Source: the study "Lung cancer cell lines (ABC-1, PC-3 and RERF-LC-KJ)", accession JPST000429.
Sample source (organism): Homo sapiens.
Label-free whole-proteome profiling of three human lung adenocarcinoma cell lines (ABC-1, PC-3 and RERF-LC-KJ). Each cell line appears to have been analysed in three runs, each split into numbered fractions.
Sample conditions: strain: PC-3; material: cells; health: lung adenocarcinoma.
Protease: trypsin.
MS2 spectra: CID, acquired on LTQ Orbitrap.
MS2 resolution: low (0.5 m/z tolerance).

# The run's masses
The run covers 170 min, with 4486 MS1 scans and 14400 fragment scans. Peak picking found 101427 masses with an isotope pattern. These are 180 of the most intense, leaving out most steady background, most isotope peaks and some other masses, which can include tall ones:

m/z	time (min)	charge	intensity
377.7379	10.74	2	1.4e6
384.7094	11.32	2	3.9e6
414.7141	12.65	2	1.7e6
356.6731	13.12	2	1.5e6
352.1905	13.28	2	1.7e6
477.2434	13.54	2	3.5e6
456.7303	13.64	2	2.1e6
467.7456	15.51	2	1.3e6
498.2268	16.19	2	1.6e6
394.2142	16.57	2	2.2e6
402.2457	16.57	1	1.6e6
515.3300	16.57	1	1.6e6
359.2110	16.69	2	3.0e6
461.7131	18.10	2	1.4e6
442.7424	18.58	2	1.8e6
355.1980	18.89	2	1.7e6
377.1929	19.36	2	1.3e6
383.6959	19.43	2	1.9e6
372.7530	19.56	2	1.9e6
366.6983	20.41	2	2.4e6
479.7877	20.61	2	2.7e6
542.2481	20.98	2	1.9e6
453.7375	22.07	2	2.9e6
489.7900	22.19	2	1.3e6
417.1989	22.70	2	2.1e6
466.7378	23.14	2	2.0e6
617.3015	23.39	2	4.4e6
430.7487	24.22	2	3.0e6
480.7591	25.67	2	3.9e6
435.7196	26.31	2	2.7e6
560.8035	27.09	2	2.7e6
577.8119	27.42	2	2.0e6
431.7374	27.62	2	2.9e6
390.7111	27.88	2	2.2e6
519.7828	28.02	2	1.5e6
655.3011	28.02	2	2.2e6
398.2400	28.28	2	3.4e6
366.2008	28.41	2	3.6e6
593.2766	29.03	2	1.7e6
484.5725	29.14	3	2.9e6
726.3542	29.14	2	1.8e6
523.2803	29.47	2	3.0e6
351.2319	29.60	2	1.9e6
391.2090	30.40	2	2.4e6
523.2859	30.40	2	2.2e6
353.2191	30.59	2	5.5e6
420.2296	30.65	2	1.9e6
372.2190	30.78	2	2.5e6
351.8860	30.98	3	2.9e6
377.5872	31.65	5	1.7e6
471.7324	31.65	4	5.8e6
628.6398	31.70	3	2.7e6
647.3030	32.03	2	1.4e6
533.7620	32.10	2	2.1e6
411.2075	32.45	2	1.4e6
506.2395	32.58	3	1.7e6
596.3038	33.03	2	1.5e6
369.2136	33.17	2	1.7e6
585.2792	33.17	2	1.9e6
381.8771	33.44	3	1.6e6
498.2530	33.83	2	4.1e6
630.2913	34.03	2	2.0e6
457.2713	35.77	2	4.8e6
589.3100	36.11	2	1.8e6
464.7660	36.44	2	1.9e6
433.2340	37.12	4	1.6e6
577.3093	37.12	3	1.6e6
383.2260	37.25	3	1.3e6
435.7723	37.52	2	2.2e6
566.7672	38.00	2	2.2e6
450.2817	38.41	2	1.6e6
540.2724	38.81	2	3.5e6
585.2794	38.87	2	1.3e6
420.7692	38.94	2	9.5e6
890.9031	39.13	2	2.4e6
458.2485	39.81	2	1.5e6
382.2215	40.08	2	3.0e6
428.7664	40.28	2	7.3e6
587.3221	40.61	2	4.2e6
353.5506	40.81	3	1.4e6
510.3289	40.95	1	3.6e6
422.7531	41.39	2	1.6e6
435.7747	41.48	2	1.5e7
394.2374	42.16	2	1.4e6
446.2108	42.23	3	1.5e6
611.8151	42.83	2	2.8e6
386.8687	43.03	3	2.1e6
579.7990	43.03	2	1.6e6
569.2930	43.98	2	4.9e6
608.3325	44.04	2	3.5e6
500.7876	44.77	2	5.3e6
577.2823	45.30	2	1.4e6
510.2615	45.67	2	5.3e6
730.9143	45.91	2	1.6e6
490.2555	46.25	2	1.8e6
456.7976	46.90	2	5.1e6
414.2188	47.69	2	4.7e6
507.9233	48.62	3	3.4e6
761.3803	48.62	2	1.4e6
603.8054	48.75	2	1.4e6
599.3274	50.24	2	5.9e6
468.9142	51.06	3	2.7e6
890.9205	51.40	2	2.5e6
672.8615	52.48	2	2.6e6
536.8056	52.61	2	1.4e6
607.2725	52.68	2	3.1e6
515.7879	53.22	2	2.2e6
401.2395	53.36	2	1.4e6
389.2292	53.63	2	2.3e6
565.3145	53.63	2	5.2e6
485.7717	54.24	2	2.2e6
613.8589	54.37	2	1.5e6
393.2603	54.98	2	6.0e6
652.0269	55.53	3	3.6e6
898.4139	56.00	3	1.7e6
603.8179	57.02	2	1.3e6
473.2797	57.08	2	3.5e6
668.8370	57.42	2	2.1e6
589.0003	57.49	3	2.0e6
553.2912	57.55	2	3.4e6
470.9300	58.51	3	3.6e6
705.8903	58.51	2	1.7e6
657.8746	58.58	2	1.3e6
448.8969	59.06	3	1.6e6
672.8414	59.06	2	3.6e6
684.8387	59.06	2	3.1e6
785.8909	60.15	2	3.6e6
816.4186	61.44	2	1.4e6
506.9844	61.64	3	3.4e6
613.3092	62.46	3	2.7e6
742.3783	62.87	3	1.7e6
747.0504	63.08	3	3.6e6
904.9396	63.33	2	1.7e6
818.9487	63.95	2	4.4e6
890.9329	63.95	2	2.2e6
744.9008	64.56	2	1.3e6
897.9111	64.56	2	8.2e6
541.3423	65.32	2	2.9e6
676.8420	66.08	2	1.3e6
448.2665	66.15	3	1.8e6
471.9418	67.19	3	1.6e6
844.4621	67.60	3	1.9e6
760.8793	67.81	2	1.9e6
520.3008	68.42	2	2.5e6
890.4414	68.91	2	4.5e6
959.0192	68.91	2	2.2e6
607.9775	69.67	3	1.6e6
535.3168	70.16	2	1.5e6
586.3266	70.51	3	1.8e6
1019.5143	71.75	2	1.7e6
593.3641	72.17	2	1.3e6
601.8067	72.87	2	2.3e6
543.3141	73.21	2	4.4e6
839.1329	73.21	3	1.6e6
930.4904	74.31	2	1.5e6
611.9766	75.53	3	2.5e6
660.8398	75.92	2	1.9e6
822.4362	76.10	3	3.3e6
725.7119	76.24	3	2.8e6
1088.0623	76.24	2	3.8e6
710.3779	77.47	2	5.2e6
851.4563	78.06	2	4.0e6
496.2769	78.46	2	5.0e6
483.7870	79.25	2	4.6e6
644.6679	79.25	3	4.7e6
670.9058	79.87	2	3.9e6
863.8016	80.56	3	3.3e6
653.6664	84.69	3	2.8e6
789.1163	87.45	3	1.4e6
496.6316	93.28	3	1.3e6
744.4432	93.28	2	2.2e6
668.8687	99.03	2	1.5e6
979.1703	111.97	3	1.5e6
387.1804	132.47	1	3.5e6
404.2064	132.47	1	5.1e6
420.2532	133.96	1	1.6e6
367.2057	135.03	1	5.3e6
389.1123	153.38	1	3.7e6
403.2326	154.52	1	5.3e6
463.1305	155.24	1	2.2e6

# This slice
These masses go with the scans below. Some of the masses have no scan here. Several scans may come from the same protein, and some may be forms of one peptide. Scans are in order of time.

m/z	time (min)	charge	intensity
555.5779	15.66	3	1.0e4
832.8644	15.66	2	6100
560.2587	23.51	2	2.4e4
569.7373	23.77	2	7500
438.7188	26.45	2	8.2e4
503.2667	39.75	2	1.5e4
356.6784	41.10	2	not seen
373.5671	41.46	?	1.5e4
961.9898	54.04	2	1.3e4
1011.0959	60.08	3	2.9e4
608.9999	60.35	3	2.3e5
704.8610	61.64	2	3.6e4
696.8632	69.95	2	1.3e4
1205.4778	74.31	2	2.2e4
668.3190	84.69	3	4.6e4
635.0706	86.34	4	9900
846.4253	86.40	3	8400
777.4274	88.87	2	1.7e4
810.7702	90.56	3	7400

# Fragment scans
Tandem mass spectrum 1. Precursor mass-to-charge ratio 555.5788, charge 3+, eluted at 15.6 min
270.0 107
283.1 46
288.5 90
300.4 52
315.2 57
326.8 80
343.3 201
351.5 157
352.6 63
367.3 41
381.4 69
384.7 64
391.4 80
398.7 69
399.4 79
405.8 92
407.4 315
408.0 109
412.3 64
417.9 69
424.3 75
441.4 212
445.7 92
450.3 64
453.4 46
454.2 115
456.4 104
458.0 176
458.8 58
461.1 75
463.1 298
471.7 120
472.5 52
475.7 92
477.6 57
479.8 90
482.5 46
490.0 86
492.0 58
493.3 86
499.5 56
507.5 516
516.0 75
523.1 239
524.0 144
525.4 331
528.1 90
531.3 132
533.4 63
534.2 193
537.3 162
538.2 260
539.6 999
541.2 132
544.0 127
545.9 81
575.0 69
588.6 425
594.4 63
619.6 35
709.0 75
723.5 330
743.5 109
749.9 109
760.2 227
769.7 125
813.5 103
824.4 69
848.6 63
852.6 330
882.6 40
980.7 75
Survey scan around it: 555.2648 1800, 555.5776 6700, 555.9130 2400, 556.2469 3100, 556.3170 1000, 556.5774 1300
Ion assignments:
326.8: y5^2
723.5: y6
852.6: y7
980.7: y8
539.6: y9^2
575.0: y10^2
588.6: b6
343.3: b7^2
813.5: b8
407.4: b8^2
507.5: b10^2
760.2: b14^2
391.4: y3-17
463.1: b9-18^2
Potential peptides:
#1 M[+15.9949]GKPSAPQEAEDNM[+15.9949]K	near certain

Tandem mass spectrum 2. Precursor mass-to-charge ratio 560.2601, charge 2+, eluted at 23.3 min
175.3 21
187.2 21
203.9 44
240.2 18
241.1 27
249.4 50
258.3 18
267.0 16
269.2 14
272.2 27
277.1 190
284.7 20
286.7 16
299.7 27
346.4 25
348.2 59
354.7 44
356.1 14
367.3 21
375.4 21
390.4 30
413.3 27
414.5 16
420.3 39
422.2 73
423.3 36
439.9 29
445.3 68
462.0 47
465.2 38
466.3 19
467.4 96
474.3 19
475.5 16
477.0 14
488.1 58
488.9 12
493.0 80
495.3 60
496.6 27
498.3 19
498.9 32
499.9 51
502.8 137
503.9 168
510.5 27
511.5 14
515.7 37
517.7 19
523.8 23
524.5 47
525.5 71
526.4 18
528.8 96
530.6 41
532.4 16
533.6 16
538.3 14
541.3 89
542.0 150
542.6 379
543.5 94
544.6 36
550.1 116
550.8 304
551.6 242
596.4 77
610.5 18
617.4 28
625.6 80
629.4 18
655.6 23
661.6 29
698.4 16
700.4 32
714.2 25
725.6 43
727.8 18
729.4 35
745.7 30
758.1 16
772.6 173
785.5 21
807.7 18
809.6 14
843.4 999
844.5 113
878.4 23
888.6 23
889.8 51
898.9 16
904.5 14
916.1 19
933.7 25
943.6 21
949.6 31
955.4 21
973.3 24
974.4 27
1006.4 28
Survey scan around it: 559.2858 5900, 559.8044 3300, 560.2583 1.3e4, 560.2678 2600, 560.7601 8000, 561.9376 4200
Ion assignments:
367.3: y3
772.6: y8
843.4: y9
1006.4: y10
503.9: y10^2
277.1: b2
348.2: b3
495.3: b4
973.3: b10
187.2: y2-17
955.4: b10-18
467.4: a4
550.8: precursor-18^2
844.5: y9 M+1
Potential peptides:
#1 IYAM[+15.9949]GGGSYGK	near certain

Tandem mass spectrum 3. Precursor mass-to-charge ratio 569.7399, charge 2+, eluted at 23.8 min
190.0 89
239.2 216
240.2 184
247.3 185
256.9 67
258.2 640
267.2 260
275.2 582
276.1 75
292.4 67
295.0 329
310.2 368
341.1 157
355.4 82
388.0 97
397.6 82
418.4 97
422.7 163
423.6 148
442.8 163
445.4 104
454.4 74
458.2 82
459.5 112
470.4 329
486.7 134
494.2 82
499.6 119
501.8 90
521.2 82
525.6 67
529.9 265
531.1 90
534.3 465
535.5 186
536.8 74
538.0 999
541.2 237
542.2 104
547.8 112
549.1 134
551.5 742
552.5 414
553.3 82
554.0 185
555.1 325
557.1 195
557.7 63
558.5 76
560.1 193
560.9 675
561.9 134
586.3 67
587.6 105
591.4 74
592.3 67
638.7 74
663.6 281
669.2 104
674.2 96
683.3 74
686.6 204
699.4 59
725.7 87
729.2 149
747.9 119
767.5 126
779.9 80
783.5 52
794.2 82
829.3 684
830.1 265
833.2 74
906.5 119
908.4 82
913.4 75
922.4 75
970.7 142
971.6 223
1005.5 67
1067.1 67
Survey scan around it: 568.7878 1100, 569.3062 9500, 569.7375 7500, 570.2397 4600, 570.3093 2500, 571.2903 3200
Ion assignments:
310.2: y2
669.2: y5
913.4: y7
534.3: y9^2
355.4: b4
470.4: b5
829.3: b8
560.9: precursor-18^2
830.1: b8 M+1
Potential peptides:
#1 APGEDPM[+15.9949]DYK	near certain

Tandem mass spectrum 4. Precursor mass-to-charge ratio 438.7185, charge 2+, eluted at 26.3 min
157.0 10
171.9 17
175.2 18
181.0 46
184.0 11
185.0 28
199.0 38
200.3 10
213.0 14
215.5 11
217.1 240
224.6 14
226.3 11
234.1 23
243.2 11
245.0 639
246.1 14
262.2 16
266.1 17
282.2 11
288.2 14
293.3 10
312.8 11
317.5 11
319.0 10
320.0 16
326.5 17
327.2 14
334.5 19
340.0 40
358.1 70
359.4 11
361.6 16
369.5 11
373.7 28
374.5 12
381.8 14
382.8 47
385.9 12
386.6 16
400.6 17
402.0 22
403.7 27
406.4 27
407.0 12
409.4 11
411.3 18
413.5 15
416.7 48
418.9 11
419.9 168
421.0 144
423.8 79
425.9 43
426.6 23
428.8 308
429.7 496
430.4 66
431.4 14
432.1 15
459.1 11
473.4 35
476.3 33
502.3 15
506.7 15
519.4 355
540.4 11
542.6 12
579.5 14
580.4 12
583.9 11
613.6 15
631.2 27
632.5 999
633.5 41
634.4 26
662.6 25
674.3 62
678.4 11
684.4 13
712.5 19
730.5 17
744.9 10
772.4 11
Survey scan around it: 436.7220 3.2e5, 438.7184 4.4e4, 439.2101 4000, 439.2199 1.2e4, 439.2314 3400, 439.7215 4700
Ion assignments:
519.4: y5
632.5: y6
245.0: b2
358.1: b3
631.2: b6
217.1: a2
429.7: precursor-18^2
633.5: y6 M+1
Potential peptides:
#1 DEIDSAVK	likely

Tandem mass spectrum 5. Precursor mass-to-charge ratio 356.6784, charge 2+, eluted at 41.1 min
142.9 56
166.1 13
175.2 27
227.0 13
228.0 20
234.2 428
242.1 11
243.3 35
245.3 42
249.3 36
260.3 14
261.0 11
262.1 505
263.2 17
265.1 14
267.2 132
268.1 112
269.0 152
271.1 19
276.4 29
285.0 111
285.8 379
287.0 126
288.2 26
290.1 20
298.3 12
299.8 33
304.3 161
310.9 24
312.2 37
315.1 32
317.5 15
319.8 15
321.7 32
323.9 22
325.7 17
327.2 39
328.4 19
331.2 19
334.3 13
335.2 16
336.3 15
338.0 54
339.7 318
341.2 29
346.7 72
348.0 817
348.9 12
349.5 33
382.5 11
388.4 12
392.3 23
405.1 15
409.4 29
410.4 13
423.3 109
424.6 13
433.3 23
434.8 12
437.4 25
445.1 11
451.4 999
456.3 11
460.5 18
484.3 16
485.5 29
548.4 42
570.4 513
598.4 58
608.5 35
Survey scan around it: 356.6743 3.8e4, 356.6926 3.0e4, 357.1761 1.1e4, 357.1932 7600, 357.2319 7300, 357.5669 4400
Ion assignments:
175.2: y1
262.1: y2
570.4: y5
285.8: y5^2
451.4: b5
245.3: y2-17
433.3: b5-18
423.3: a5
348.0: precursor-18^2
Potential peptides:
#1 AANGHSR	likely

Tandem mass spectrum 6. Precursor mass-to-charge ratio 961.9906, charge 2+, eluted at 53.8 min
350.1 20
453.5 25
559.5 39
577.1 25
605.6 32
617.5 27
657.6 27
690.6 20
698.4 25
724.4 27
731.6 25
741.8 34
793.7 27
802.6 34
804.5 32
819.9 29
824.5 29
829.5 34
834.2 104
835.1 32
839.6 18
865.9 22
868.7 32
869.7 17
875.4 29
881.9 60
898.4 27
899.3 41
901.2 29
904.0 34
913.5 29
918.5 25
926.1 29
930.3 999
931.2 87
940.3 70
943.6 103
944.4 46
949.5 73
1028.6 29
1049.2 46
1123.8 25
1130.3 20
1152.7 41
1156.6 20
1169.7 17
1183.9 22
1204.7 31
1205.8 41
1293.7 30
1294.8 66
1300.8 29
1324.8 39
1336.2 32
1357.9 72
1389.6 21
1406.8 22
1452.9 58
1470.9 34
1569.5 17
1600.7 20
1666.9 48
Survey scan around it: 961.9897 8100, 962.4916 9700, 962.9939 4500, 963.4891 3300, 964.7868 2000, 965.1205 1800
Ion assignments:
1183.9: y10
1357.9: y11
1470.9: y12
1666.9: y14
834.2: y14^2
453.5: b5
1300.8: b12
605.6: y5-18
1452.9: y12-18
793.7: b8-18
1169.7: b11-18
Potential peptides:
#1 AGKPVIC[+71.0371]ATQM[+15.9949]LESM[+15.9949]IK	very likely

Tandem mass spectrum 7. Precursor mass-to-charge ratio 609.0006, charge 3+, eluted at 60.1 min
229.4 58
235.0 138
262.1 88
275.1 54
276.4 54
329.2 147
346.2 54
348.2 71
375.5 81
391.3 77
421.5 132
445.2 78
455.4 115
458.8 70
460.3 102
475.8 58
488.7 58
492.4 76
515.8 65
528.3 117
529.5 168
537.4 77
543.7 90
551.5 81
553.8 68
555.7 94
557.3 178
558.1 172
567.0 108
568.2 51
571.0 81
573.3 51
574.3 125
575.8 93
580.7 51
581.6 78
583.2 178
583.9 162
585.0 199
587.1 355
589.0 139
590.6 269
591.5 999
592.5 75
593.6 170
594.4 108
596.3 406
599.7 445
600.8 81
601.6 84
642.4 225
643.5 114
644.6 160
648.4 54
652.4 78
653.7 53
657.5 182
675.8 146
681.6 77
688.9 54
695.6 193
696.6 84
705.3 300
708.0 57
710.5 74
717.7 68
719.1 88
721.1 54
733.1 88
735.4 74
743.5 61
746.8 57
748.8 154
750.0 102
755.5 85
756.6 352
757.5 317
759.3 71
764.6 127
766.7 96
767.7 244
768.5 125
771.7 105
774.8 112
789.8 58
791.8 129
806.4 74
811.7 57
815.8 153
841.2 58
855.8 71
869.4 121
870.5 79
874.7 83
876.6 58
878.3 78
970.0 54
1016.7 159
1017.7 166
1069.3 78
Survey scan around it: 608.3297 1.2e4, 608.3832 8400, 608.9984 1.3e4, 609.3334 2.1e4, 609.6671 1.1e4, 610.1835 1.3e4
Ion assignments: -
Potential peptides: no peptide assigned

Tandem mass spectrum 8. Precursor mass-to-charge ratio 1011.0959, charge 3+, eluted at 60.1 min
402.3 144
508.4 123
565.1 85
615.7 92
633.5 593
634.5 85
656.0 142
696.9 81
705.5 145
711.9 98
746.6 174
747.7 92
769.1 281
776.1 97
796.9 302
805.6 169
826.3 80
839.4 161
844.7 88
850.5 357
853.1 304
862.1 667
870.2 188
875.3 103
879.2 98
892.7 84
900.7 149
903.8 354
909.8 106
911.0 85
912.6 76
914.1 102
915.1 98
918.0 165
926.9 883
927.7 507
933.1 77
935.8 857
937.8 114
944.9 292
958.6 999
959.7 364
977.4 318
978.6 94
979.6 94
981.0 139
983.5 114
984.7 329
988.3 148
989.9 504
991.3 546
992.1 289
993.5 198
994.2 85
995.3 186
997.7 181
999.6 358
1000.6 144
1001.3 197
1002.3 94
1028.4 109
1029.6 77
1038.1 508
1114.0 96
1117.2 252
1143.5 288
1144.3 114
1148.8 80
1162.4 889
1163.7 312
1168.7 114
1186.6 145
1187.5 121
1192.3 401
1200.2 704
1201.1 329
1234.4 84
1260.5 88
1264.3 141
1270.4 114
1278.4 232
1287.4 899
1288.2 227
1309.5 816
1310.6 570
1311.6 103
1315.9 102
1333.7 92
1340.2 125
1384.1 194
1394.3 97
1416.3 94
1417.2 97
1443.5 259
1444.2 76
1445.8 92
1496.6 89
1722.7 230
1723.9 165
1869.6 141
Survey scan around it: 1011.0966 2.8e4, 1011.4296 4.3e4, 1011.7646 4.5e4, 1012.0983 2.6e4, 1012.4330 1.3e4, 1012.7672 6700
Ion assignments:
958.6: y9
508.4: y10^2
1168.7: y26^2
1143.5: b13
826.3: b19^2
999.6: b23-18^2
1001.3: y22^2 or a11
959.7: y9 M+1
Potential peptides:
#1 RGGSSYSGGGYGGGYSSGGYGSGGYGGSANSFR via the M+1 peak	toss-up

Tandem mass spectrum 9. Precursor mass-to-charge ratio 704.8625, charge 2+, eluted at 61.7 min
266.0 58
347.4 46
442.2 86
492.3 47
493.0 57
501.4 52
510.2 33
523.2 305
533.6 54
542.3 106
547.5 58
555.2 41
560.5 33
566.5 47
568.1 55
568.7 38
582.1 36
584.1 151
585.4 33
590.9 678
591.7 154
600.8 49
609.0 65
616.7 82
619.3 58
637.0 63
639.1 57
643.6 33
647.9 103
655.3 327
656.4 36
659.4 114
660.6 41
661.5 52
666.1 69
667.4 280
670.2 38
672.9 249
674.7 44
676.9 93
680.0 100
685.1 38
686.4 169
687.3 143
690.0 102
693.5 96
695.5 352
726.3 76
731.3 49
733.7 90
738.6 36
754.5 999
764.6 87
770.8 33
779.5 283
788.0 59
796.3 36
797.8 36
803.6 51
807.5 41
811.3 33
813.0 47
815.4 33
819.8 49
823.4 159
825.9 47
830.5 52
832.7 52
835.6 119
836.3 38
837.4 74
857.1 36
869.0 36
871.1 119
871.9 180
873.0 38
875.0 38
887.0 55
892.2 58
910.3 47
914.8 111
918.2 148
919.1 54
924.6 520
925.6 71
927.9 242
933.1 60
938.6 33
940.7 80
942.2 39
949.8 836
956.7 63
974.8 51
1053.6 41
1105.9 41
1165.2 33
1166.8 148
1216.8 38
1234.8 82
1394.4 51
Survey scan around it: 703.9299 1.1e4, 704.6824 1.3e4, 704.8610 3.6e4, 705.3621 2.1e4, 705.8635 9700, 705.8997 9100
Ion assignments:
667.4: y5
754.5: y6
924.6: y8
1053.6: y9
1166.8: y10
584.1: y10^2
542.3: b5
655.3: b6
1234.8: b11
1216.8: b11-18
695.5: precursor-18^2
656.4: b6 M+1
925.6: y8 M+1
Potential peptides:
#1 IELEGISVM[+15.9949]VM[+15.9949]R	near certain

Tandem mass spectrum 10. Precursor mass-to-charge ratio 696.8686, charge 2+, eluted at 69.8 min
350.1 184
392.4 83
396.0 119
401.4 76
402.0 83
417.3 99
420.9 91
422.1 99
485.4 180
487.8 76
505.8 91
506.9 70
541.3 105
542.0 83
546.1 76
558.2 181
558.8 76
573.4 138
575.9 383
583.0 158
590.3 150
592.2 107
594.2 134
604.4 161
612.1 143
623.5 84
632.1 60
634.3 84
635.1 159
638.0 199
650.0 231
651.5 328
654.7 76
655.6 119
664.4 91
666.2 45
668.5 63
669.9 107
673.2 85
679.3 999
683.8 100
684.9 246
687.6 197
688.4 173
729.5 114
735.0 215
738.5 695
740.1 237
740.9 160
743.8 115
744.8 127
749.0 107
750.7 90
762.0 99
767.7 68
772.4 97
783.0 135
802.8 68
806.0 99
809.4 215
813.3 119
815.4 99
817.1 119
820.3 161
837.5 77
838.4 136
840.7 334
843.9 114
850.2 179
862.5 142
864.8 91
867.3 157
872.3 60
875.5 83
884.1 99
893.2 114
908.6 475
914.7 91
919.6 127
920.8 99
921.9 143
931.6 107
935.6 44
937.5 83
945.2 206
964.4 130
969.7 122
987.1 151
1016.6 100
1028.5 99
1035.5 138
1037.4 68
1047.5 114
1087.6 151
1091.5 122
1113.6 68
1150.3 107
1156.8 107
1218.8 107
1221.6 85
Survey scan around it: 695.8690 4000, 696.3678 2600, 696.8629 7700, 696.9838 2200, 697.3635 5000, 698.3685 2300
Compared with scan 9, the neutral mass is about 15.99 Da lighter. Shared peaks include that scan's b6. Moved by the same mass, divided by the ion's charge: scan 9's b11 to 1218.8, y5 to 651.5, y6 to 738.5, y8 to 908.6, y10^2 to 575.9.
Ion assignments:
651.5: y5
738.5: y6
908.6: y8
575.9: y10^2
485.4: b4
655.6: b6
1087.6: b10
1218.8: b11
Potential peptides:
#1 IELEGISVM[+15.9949]VMR	likely
#2 IELEGISVMVM[+15.9949]R	long shot
These differ only in where the modification sits.

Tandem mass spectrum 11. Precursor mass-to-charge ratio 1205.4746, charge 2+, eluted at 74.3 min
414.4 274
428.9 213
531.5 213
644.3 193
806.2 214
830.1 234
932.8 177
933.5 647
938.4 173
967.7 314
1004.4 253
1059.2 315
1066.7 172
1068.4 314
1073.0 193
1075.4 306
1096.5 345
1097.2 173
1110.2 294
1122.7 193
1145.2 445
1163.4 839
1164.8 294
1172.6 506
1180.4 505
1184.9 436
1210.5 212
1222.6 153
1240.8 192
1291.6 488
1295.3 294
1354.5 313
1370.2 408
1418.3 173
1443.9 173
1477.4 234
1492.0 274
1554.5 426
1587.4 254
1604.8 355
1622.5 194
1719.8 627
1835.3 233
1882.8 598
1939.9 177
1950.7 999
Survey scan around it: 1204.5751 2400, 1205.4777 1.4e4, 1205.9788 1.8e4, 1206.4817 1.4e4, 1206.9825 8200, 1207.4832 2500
Ion assignments:
414.4: y3
806.2: y7
1477.4: y12
1950.7: y16
933.5: b8
1096.5: b9
1604.8: b13
1719.8: b14
1882.8: b15
1939.9: b16
644.3: a6
Potential peptides:
#1 AQPYDPNFYDETYDYGGFTM[+15.9949]	toss-up

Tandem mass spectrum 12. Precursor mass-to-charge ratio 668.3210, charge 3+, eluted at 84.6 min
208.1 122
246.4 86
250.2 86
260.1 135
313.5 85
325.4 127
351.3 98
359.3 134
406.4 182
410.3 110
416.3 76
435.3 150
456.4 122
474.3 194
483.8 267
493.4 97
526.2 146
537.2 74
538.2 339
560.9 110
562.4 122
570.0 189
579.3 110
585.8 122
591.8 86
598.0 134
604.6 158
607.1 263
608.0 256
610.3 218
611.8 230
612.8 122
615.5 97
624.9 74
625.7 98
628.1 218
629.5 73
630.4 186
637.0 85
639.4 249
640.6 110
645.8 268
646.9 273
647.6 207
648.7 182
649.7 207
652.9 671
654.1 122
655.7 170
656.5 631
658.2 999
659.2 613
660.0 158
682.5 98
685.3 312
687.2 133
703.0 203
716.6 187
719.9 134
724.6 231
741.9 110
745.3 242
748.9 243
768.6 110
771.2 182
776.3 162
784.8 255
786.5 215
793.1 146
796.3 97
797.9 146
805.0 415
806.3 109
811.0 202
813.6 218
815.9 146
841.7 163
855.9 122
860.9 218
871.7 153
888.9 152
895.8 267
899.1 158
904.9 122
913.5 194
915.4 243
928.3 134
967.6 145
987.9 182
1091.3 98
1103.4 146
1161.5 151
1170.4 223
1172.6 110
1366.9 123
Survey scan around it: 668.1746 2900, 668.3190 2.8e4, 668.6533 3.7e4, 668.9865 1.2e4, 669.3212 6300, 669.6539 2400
Ion assignments:
260.1: y2
745.3: y7
1366.9: y13
1170.4: b11
585.8: b11^2
629.5: b12^2
658.2: b13^2
928.3: b18^2 or y18^2
Potential peptides:
#1 M[+15.9949]GDMANNSVAYSGVKNSLK via the M+1 peak	long shot
#2 MGDM[+15.9949]ANNSVAYSGVKNSLK via the M+1 peak	long shot
These differ only in where the modification sits.

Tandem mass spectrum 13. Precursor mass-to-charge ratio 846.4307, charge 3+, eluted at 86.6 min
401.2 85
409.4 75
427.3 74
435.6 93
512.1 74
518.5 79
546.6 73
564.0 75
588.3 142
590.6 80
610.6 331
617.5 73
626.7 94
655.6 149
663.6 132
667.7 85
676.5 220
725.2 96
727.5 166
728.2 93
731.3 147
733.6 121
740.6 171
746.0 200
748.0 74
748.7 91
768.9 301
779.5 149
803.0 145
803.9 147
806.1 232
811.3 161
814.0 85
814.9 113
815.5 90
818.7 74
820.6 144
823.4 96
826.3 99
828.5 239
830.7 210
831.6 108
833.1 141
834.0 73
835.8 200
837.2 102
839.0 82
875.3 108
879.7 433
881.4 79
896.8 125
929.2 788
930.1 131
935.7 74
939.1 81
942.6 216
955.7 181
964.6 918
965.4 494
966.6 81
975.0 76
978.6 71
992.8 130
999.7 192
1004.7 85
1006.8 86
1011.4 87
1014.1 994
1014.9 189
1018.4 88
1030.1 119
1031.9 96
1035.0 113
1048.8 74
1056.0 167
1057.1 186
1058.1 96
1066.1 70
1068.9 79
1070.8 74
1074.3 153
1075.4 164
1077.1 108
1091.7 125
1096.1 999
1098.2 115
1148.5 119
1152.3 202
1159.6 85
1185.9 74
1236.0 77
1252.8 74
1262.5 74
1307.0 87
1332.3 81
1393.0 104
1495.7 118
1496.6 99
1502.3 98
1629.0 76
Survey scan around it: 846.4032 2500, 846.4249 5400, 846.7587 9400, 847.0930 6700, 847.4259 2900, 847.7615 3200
Ion assignments:
409.4: y3
610.6: y10^2
667.7: y11^2
929.2: y15^2
964.6: y16^2
1014.1: y17^2
1152.3: y19^2
768.9: y19^3
1629.0: b14
814.9: b14^2
806.1: y13^2 or b14-18^2
879.7: b15^2 or y14^2
Potential peptides:
#1 SFIYVAVM[+15.9949]NYLPTLEFSHPHR	very likely

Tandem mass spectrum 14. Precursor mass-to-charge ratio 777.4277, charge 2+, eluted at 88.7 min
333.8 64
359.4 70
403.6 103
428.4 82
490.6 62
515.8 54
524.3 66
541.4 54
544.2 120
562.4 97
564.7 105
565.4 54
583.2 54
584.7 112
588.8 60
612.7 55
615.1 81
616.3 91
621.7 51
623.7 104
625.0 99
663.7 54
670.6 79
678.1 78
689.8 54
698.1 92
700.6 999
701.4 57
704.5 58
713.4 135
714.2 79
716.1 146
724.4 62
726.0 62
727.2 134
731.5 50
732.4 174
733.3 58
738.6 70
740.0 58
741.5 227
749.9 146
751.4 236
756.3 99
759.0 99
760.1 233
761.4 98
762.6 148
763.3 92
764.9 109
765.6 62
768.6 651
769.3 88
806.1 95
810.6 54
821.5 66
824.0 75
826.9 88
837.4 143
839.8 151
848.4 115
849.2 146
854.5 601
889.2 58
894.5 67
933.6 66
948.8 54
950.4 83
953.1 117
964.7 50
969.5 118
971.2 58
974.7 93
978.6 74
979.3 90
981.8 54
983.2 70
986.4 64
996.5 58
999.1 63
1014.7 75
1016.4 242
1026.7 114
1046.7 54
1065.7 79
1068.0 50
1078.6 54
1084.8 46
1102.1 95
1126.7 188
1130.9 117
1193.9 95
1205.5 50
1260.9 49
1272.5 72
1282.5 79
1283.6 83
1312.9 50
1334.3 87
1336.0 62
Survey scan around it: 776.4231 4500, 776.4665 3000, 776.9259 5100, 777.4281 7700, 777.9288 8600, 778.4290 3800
Ion assignments:
700.6: y6
1126.7: y10
1312.9: y11
713.4: y12^2
428.4: b3
541.4: b4
854.5: b7
524.3: b4-17
765.6: b6-18
933.6: b8-18
1046.7: b9-18
768.6: precursor-18^2
701.4: y6 M+1
Potential peptides:
#1 QLWIELAPLSMPR	near certain

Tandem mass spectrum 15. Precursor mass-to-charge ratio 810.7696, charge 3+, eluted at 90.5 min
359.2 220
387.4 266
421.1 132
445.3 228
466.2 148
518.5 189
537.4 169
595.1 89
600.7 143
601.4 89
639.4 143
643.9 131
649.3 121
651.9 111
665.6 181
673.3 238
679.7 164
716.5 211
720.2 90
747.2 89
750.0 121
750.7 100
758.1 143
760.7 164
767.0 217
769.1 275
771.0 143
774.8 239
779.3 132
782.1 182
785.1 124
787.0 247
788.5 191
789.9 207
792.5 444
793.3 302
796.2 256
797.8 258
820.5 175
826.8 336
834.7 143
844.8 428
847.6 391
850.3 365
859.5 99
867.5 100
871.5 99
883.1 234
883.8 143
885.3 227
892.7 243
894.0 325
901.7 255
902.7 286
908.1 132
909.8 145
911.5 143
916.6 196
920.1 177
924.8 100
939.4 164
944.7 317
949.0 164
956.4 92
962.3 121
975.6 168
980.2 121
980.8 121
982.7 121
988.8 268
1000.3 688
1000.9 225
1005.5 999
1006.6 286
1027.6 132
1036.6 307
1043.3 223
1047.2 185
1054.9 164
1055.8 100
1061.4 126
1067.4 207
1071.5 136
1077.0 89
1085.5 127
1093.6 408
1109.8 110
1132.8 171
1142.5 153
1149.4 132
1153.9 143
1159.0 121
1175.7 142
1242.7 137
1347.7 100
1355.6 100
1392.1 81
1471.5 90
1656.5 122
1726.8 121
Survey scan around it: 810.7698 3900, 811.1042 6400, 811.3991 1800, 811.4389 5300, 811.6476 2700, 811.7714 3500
Ion assignments:
421.1: y3
980.2: y17^2
1036.6: y18^2
1093.6: y19^2
1159.0: y20^2
359.2: b3
939.4: b8
643.9: b11^2
792.5: b14^2
1005.5: b18^2
793.3: b7-18
847.6: y7 or b15-18^2
Potential peptides:
#1 NMLLQNPQLAYALLQAQVVM[+15.9949]R	very likely

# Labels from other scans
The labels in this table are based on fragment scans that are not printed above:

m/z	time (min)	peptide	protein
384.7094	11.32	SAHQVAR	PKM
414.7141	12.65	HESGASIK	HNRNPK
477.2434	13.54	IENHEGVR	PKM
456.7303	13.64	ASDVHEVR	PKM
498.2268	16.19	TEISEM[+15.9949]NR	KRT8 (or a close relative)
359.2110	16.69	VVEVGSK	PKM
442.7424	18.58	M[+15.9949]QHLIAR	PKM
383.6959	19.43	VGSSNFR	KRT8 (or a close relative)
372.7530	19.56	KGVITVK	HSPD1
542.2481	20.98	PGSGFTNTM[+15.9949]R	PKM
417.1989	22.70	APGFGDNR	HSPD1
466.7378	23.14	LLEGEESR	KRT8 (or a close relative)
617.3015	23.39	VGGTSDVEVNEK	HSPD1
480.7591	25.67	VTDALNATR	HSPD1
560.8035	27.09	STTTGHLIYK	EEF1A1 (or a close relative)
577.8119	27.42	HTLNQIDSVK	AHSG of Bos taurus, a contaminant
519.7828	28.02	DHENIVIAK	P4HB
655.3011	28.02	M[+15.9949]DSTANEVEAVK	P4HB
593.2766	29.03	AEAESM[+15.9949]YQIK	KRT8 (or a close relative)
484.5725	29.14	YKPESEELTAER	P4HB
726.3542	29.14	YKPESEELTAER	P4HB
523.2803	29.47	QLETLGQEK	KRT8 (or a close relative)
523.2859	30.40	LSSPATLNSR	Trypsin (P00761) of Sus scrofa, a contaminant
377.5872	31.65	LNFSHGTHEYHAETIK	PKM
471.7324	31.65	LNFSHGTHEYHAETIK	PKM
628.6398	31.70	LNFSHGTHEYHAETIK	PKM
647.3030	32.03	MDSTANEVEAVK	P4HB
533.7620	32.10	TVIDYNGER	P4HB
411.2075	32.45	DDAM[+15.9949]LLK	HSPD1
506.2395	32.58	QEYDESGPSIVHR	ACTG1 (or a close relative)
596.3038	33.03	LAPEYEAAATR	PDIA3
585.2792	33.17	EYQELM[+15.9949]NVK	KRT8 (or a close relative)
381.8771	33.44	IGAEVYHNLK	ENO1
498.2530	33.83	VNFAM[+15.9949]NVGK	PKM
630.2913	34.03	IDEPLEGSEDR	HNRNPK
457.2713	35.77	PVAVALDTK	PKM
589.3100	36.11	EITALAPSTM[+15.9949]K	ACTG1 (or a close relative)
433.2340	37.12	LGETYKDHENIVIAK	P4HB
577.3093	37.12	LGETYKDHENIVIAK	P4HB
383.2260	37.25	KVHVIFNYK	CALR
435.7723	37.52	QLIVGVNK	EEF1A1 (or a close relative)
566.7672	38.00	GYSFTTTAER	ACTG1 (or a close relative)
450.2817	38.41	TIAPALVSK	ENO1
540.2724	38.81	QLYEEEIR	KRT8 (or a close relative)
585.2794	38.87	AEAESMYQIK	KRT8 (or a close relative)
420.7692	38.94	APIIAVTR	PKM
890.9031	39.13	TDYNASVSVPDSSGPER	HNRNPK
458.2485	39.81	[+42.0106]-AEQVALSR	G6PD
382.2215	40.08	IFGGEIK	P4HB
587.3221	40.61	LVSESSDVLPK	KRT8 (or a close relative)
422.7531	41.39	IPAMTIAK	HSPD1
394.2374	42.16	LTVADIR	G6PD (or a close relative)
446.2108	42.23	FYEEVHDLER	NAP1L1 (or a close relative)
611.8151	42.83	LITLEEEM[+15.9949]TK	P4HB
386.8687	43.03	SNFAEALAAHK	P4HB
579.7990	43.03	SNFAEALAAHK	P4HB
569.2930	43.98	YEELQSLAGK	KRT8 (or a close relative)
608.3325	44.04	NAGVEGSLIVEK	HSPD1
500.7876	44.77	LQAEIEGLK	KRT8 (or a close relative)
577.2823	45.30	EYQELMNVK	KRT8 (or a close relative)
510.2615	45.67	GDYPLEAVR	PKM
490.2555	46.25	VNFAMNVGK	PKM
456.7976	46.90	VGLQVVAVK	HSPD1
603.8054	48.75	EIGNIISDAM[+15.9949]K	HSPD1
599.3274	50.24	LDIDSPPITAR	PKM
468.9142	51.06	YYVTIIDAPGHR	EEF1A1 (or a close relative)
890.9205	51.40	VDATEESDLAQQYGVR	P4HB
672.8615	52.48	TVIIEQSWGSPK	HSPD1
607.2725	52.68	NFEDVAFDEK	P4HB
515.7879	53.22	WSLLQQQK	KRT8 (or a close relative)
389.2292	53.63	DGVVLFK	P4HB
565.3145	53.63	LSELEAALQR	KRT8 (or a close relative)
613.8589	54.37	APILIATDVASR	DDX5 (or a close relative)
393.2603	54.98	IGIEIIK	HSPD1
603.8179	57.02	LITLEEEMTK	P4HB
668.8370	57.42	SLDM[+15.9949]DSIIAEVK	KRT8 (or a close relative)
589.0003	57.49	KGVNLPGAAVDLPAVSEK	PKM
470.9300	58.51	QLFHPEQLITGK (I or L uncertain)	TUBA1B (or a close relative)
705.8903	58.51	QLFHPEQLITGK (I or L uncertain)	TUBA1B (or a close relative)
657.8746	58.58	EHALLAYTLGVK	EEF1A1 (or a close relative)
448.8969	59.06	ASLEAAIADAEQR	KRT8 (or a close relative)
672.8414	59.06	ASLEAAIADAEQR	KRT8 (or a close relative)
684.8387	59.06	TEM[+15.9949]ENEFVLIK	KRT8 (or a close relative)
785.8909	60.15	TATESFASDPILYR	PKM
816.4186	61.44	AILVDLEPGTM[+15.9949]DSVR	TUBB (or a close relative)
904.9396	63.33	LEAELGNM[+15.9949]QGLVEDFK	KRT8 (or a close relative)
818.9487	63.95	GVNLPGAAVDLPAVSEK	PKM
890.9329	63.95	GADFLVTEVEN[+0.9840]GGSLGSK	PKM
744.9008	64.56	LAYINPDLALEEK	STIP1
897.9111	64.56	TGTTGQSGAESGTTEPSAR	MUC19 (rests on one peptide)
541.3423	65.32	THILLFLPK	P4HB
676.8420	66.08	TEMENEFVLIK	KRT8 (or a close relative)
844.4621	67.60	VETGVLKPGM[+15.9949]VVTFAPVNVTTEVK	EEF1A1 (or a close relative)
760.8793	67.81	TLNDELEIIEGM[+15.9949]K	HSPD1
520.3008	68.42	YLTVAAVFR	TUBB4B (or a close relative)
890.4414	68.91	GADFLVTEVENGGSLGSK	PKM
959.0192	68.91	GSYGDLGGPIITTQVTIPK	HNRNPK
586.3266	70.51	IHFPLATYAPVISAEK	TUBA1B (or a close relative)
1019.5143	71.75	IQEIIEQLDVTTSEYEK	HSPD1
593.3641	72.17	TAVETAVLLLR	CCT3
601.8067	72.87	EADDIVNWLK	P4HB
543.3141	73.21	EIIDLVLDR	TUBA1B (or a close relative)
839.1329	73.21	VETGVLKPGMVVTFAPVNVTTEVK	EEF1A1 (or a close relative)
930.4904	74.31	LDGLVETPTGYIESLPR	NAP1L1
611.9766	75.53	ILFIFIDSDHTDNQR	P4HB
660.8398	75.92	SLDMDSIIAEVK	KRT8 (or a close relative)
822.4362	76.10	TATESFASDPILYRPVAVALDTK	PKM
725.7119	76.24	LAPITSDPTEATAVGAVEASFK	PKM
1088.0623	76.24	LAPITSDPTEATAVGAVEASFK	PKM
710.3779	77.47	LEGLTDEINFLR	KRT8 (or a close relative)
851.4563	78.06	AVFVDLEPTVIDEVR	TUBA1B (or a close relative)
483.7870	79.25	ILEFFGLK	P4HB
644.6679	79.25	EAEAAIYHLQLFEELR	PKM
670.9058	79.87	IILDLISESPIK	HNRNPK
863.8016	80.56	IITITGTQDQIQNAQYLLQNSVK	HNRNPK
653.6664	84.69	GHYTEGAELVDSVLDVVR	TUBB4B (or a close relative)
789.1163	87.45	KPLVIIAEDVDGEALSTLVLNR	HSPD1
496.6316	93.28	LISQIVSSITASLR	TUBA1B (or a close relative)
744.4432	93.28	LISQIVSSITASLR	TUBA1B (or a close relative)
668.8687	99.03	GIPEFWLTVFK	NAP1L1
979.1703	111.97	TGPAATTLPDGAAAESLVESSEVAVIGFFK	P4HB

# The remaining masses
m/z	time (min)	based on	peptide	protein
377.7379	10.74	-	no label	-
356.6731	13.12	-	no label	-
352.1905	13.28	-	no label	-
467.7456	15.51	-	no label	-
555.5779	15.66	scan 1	M[+15.9949]GKPSAPQEAEDNM[+15.9949]K	LEMD2
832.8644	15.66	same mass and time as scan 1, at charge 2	M[+15.9949]GKPSAPQEAEDNM[+15.9949]K	LEMD2
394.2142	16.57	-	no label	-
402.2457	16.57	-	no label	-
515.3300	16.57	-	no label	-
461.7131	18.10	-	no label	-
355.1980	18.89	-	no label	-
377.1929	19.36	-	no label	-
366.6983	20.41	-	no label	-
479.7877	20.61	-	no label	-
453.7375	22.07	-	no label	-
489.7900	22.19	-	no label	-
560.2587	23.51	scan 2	IYAM[+15.9949]GGGSYGK	GAN
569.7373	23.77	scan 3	APGEDPM[+15.9949]DYK	AKT2
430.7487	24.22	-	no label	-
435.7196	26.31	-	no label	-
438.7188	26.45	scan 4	DEIDSAVK (uncertain)	WARS1, if the peptide is right
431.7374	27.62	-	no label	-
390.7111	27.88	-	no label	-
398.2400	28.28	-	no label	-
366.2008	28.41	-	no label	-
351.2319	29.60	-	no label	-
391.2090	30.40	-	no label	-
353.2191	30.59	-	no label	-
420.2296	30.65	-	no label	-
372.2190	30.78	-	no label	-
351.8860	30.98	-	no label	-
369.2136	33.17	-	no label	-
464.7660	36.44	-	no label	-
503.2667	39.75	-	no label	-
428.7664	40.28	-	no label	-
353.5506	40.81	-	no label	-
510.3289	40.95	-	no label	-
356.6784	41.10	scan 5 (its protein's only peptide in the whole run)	AANGHSR (uncertain)	LCOR, if the peptide is right (rests on one peptide)
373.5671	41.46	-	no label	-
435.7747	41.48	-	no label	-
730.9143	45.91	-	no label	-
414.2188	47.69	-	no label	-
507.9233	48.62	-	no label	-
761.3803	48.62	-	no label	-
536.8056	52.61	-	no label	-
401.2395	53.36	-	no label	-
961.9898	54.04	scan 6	AGKPVIC[+71.0371]ATQM[+15.9949]LESM[+15.9949]IK	PKM
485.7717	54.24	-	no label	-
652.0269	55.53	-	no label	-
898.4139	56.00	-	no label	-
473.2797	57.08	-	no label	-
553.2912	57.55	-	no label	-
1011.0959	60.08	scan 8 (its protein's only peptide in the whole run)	RGGSSYSGGGYGGGYSSGGYGSGGYGGSANSFR via the M+1 peak (only a guess)	DHX9, if the peptide is right (rests on one peptide)
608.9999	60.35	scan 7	no label	-
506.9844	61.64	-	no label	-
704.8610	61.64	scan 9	IELEGISVM[+15.9949]VM[+15.9949]R	GAN
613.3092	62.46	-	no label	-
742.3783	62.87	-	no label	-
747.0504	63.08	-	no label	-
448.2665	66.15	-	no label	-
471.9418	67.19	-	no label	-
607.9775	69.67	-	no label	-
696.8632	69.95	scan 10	IELEGISVM[+15.9949]VMR (site uncertain)	GAN
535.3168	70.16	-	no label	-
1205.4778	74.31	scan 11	AQPYDPNFYDETYDYGGFTM[+15.9949] (uncertain)	HNRNPK, if the peptide is right
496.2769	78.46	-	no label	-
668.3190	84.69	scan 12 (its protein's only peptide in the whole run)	M[+15.9949]GDMANNSVAYSGVKNSLK via the M+1 peak (only a guess)	ATP2B1, if the peptide is right (rests on one peptide)
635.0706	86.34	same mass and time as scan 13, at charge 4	SFIYVAVM[+15.9949]NYLPTLEFSHPHR	PLD3
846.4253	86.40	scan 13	SFIYVAVM[+15.9949]NYLPTLEFSHPHR	PLD3
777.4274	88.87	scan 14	QLWIELAPLSMPR	GAN
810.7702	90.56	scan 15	NMLLQNPQLAYALLQAQVVM[+15.9949]R	CSTF2 (or a close relative)
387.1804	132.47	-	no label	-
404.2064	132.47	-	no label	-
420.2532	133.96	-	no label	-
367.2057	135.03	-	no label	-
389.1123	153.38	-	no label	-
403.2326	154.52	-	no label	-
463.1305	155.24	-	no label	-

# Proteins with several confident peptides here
- Scans 2, 9, 10 and 14: 3 peptides of Gigaxonin (GAN, Q9H2C0). These scans cover residues 73-84, 304-316 and 423-433 of its 597 residues.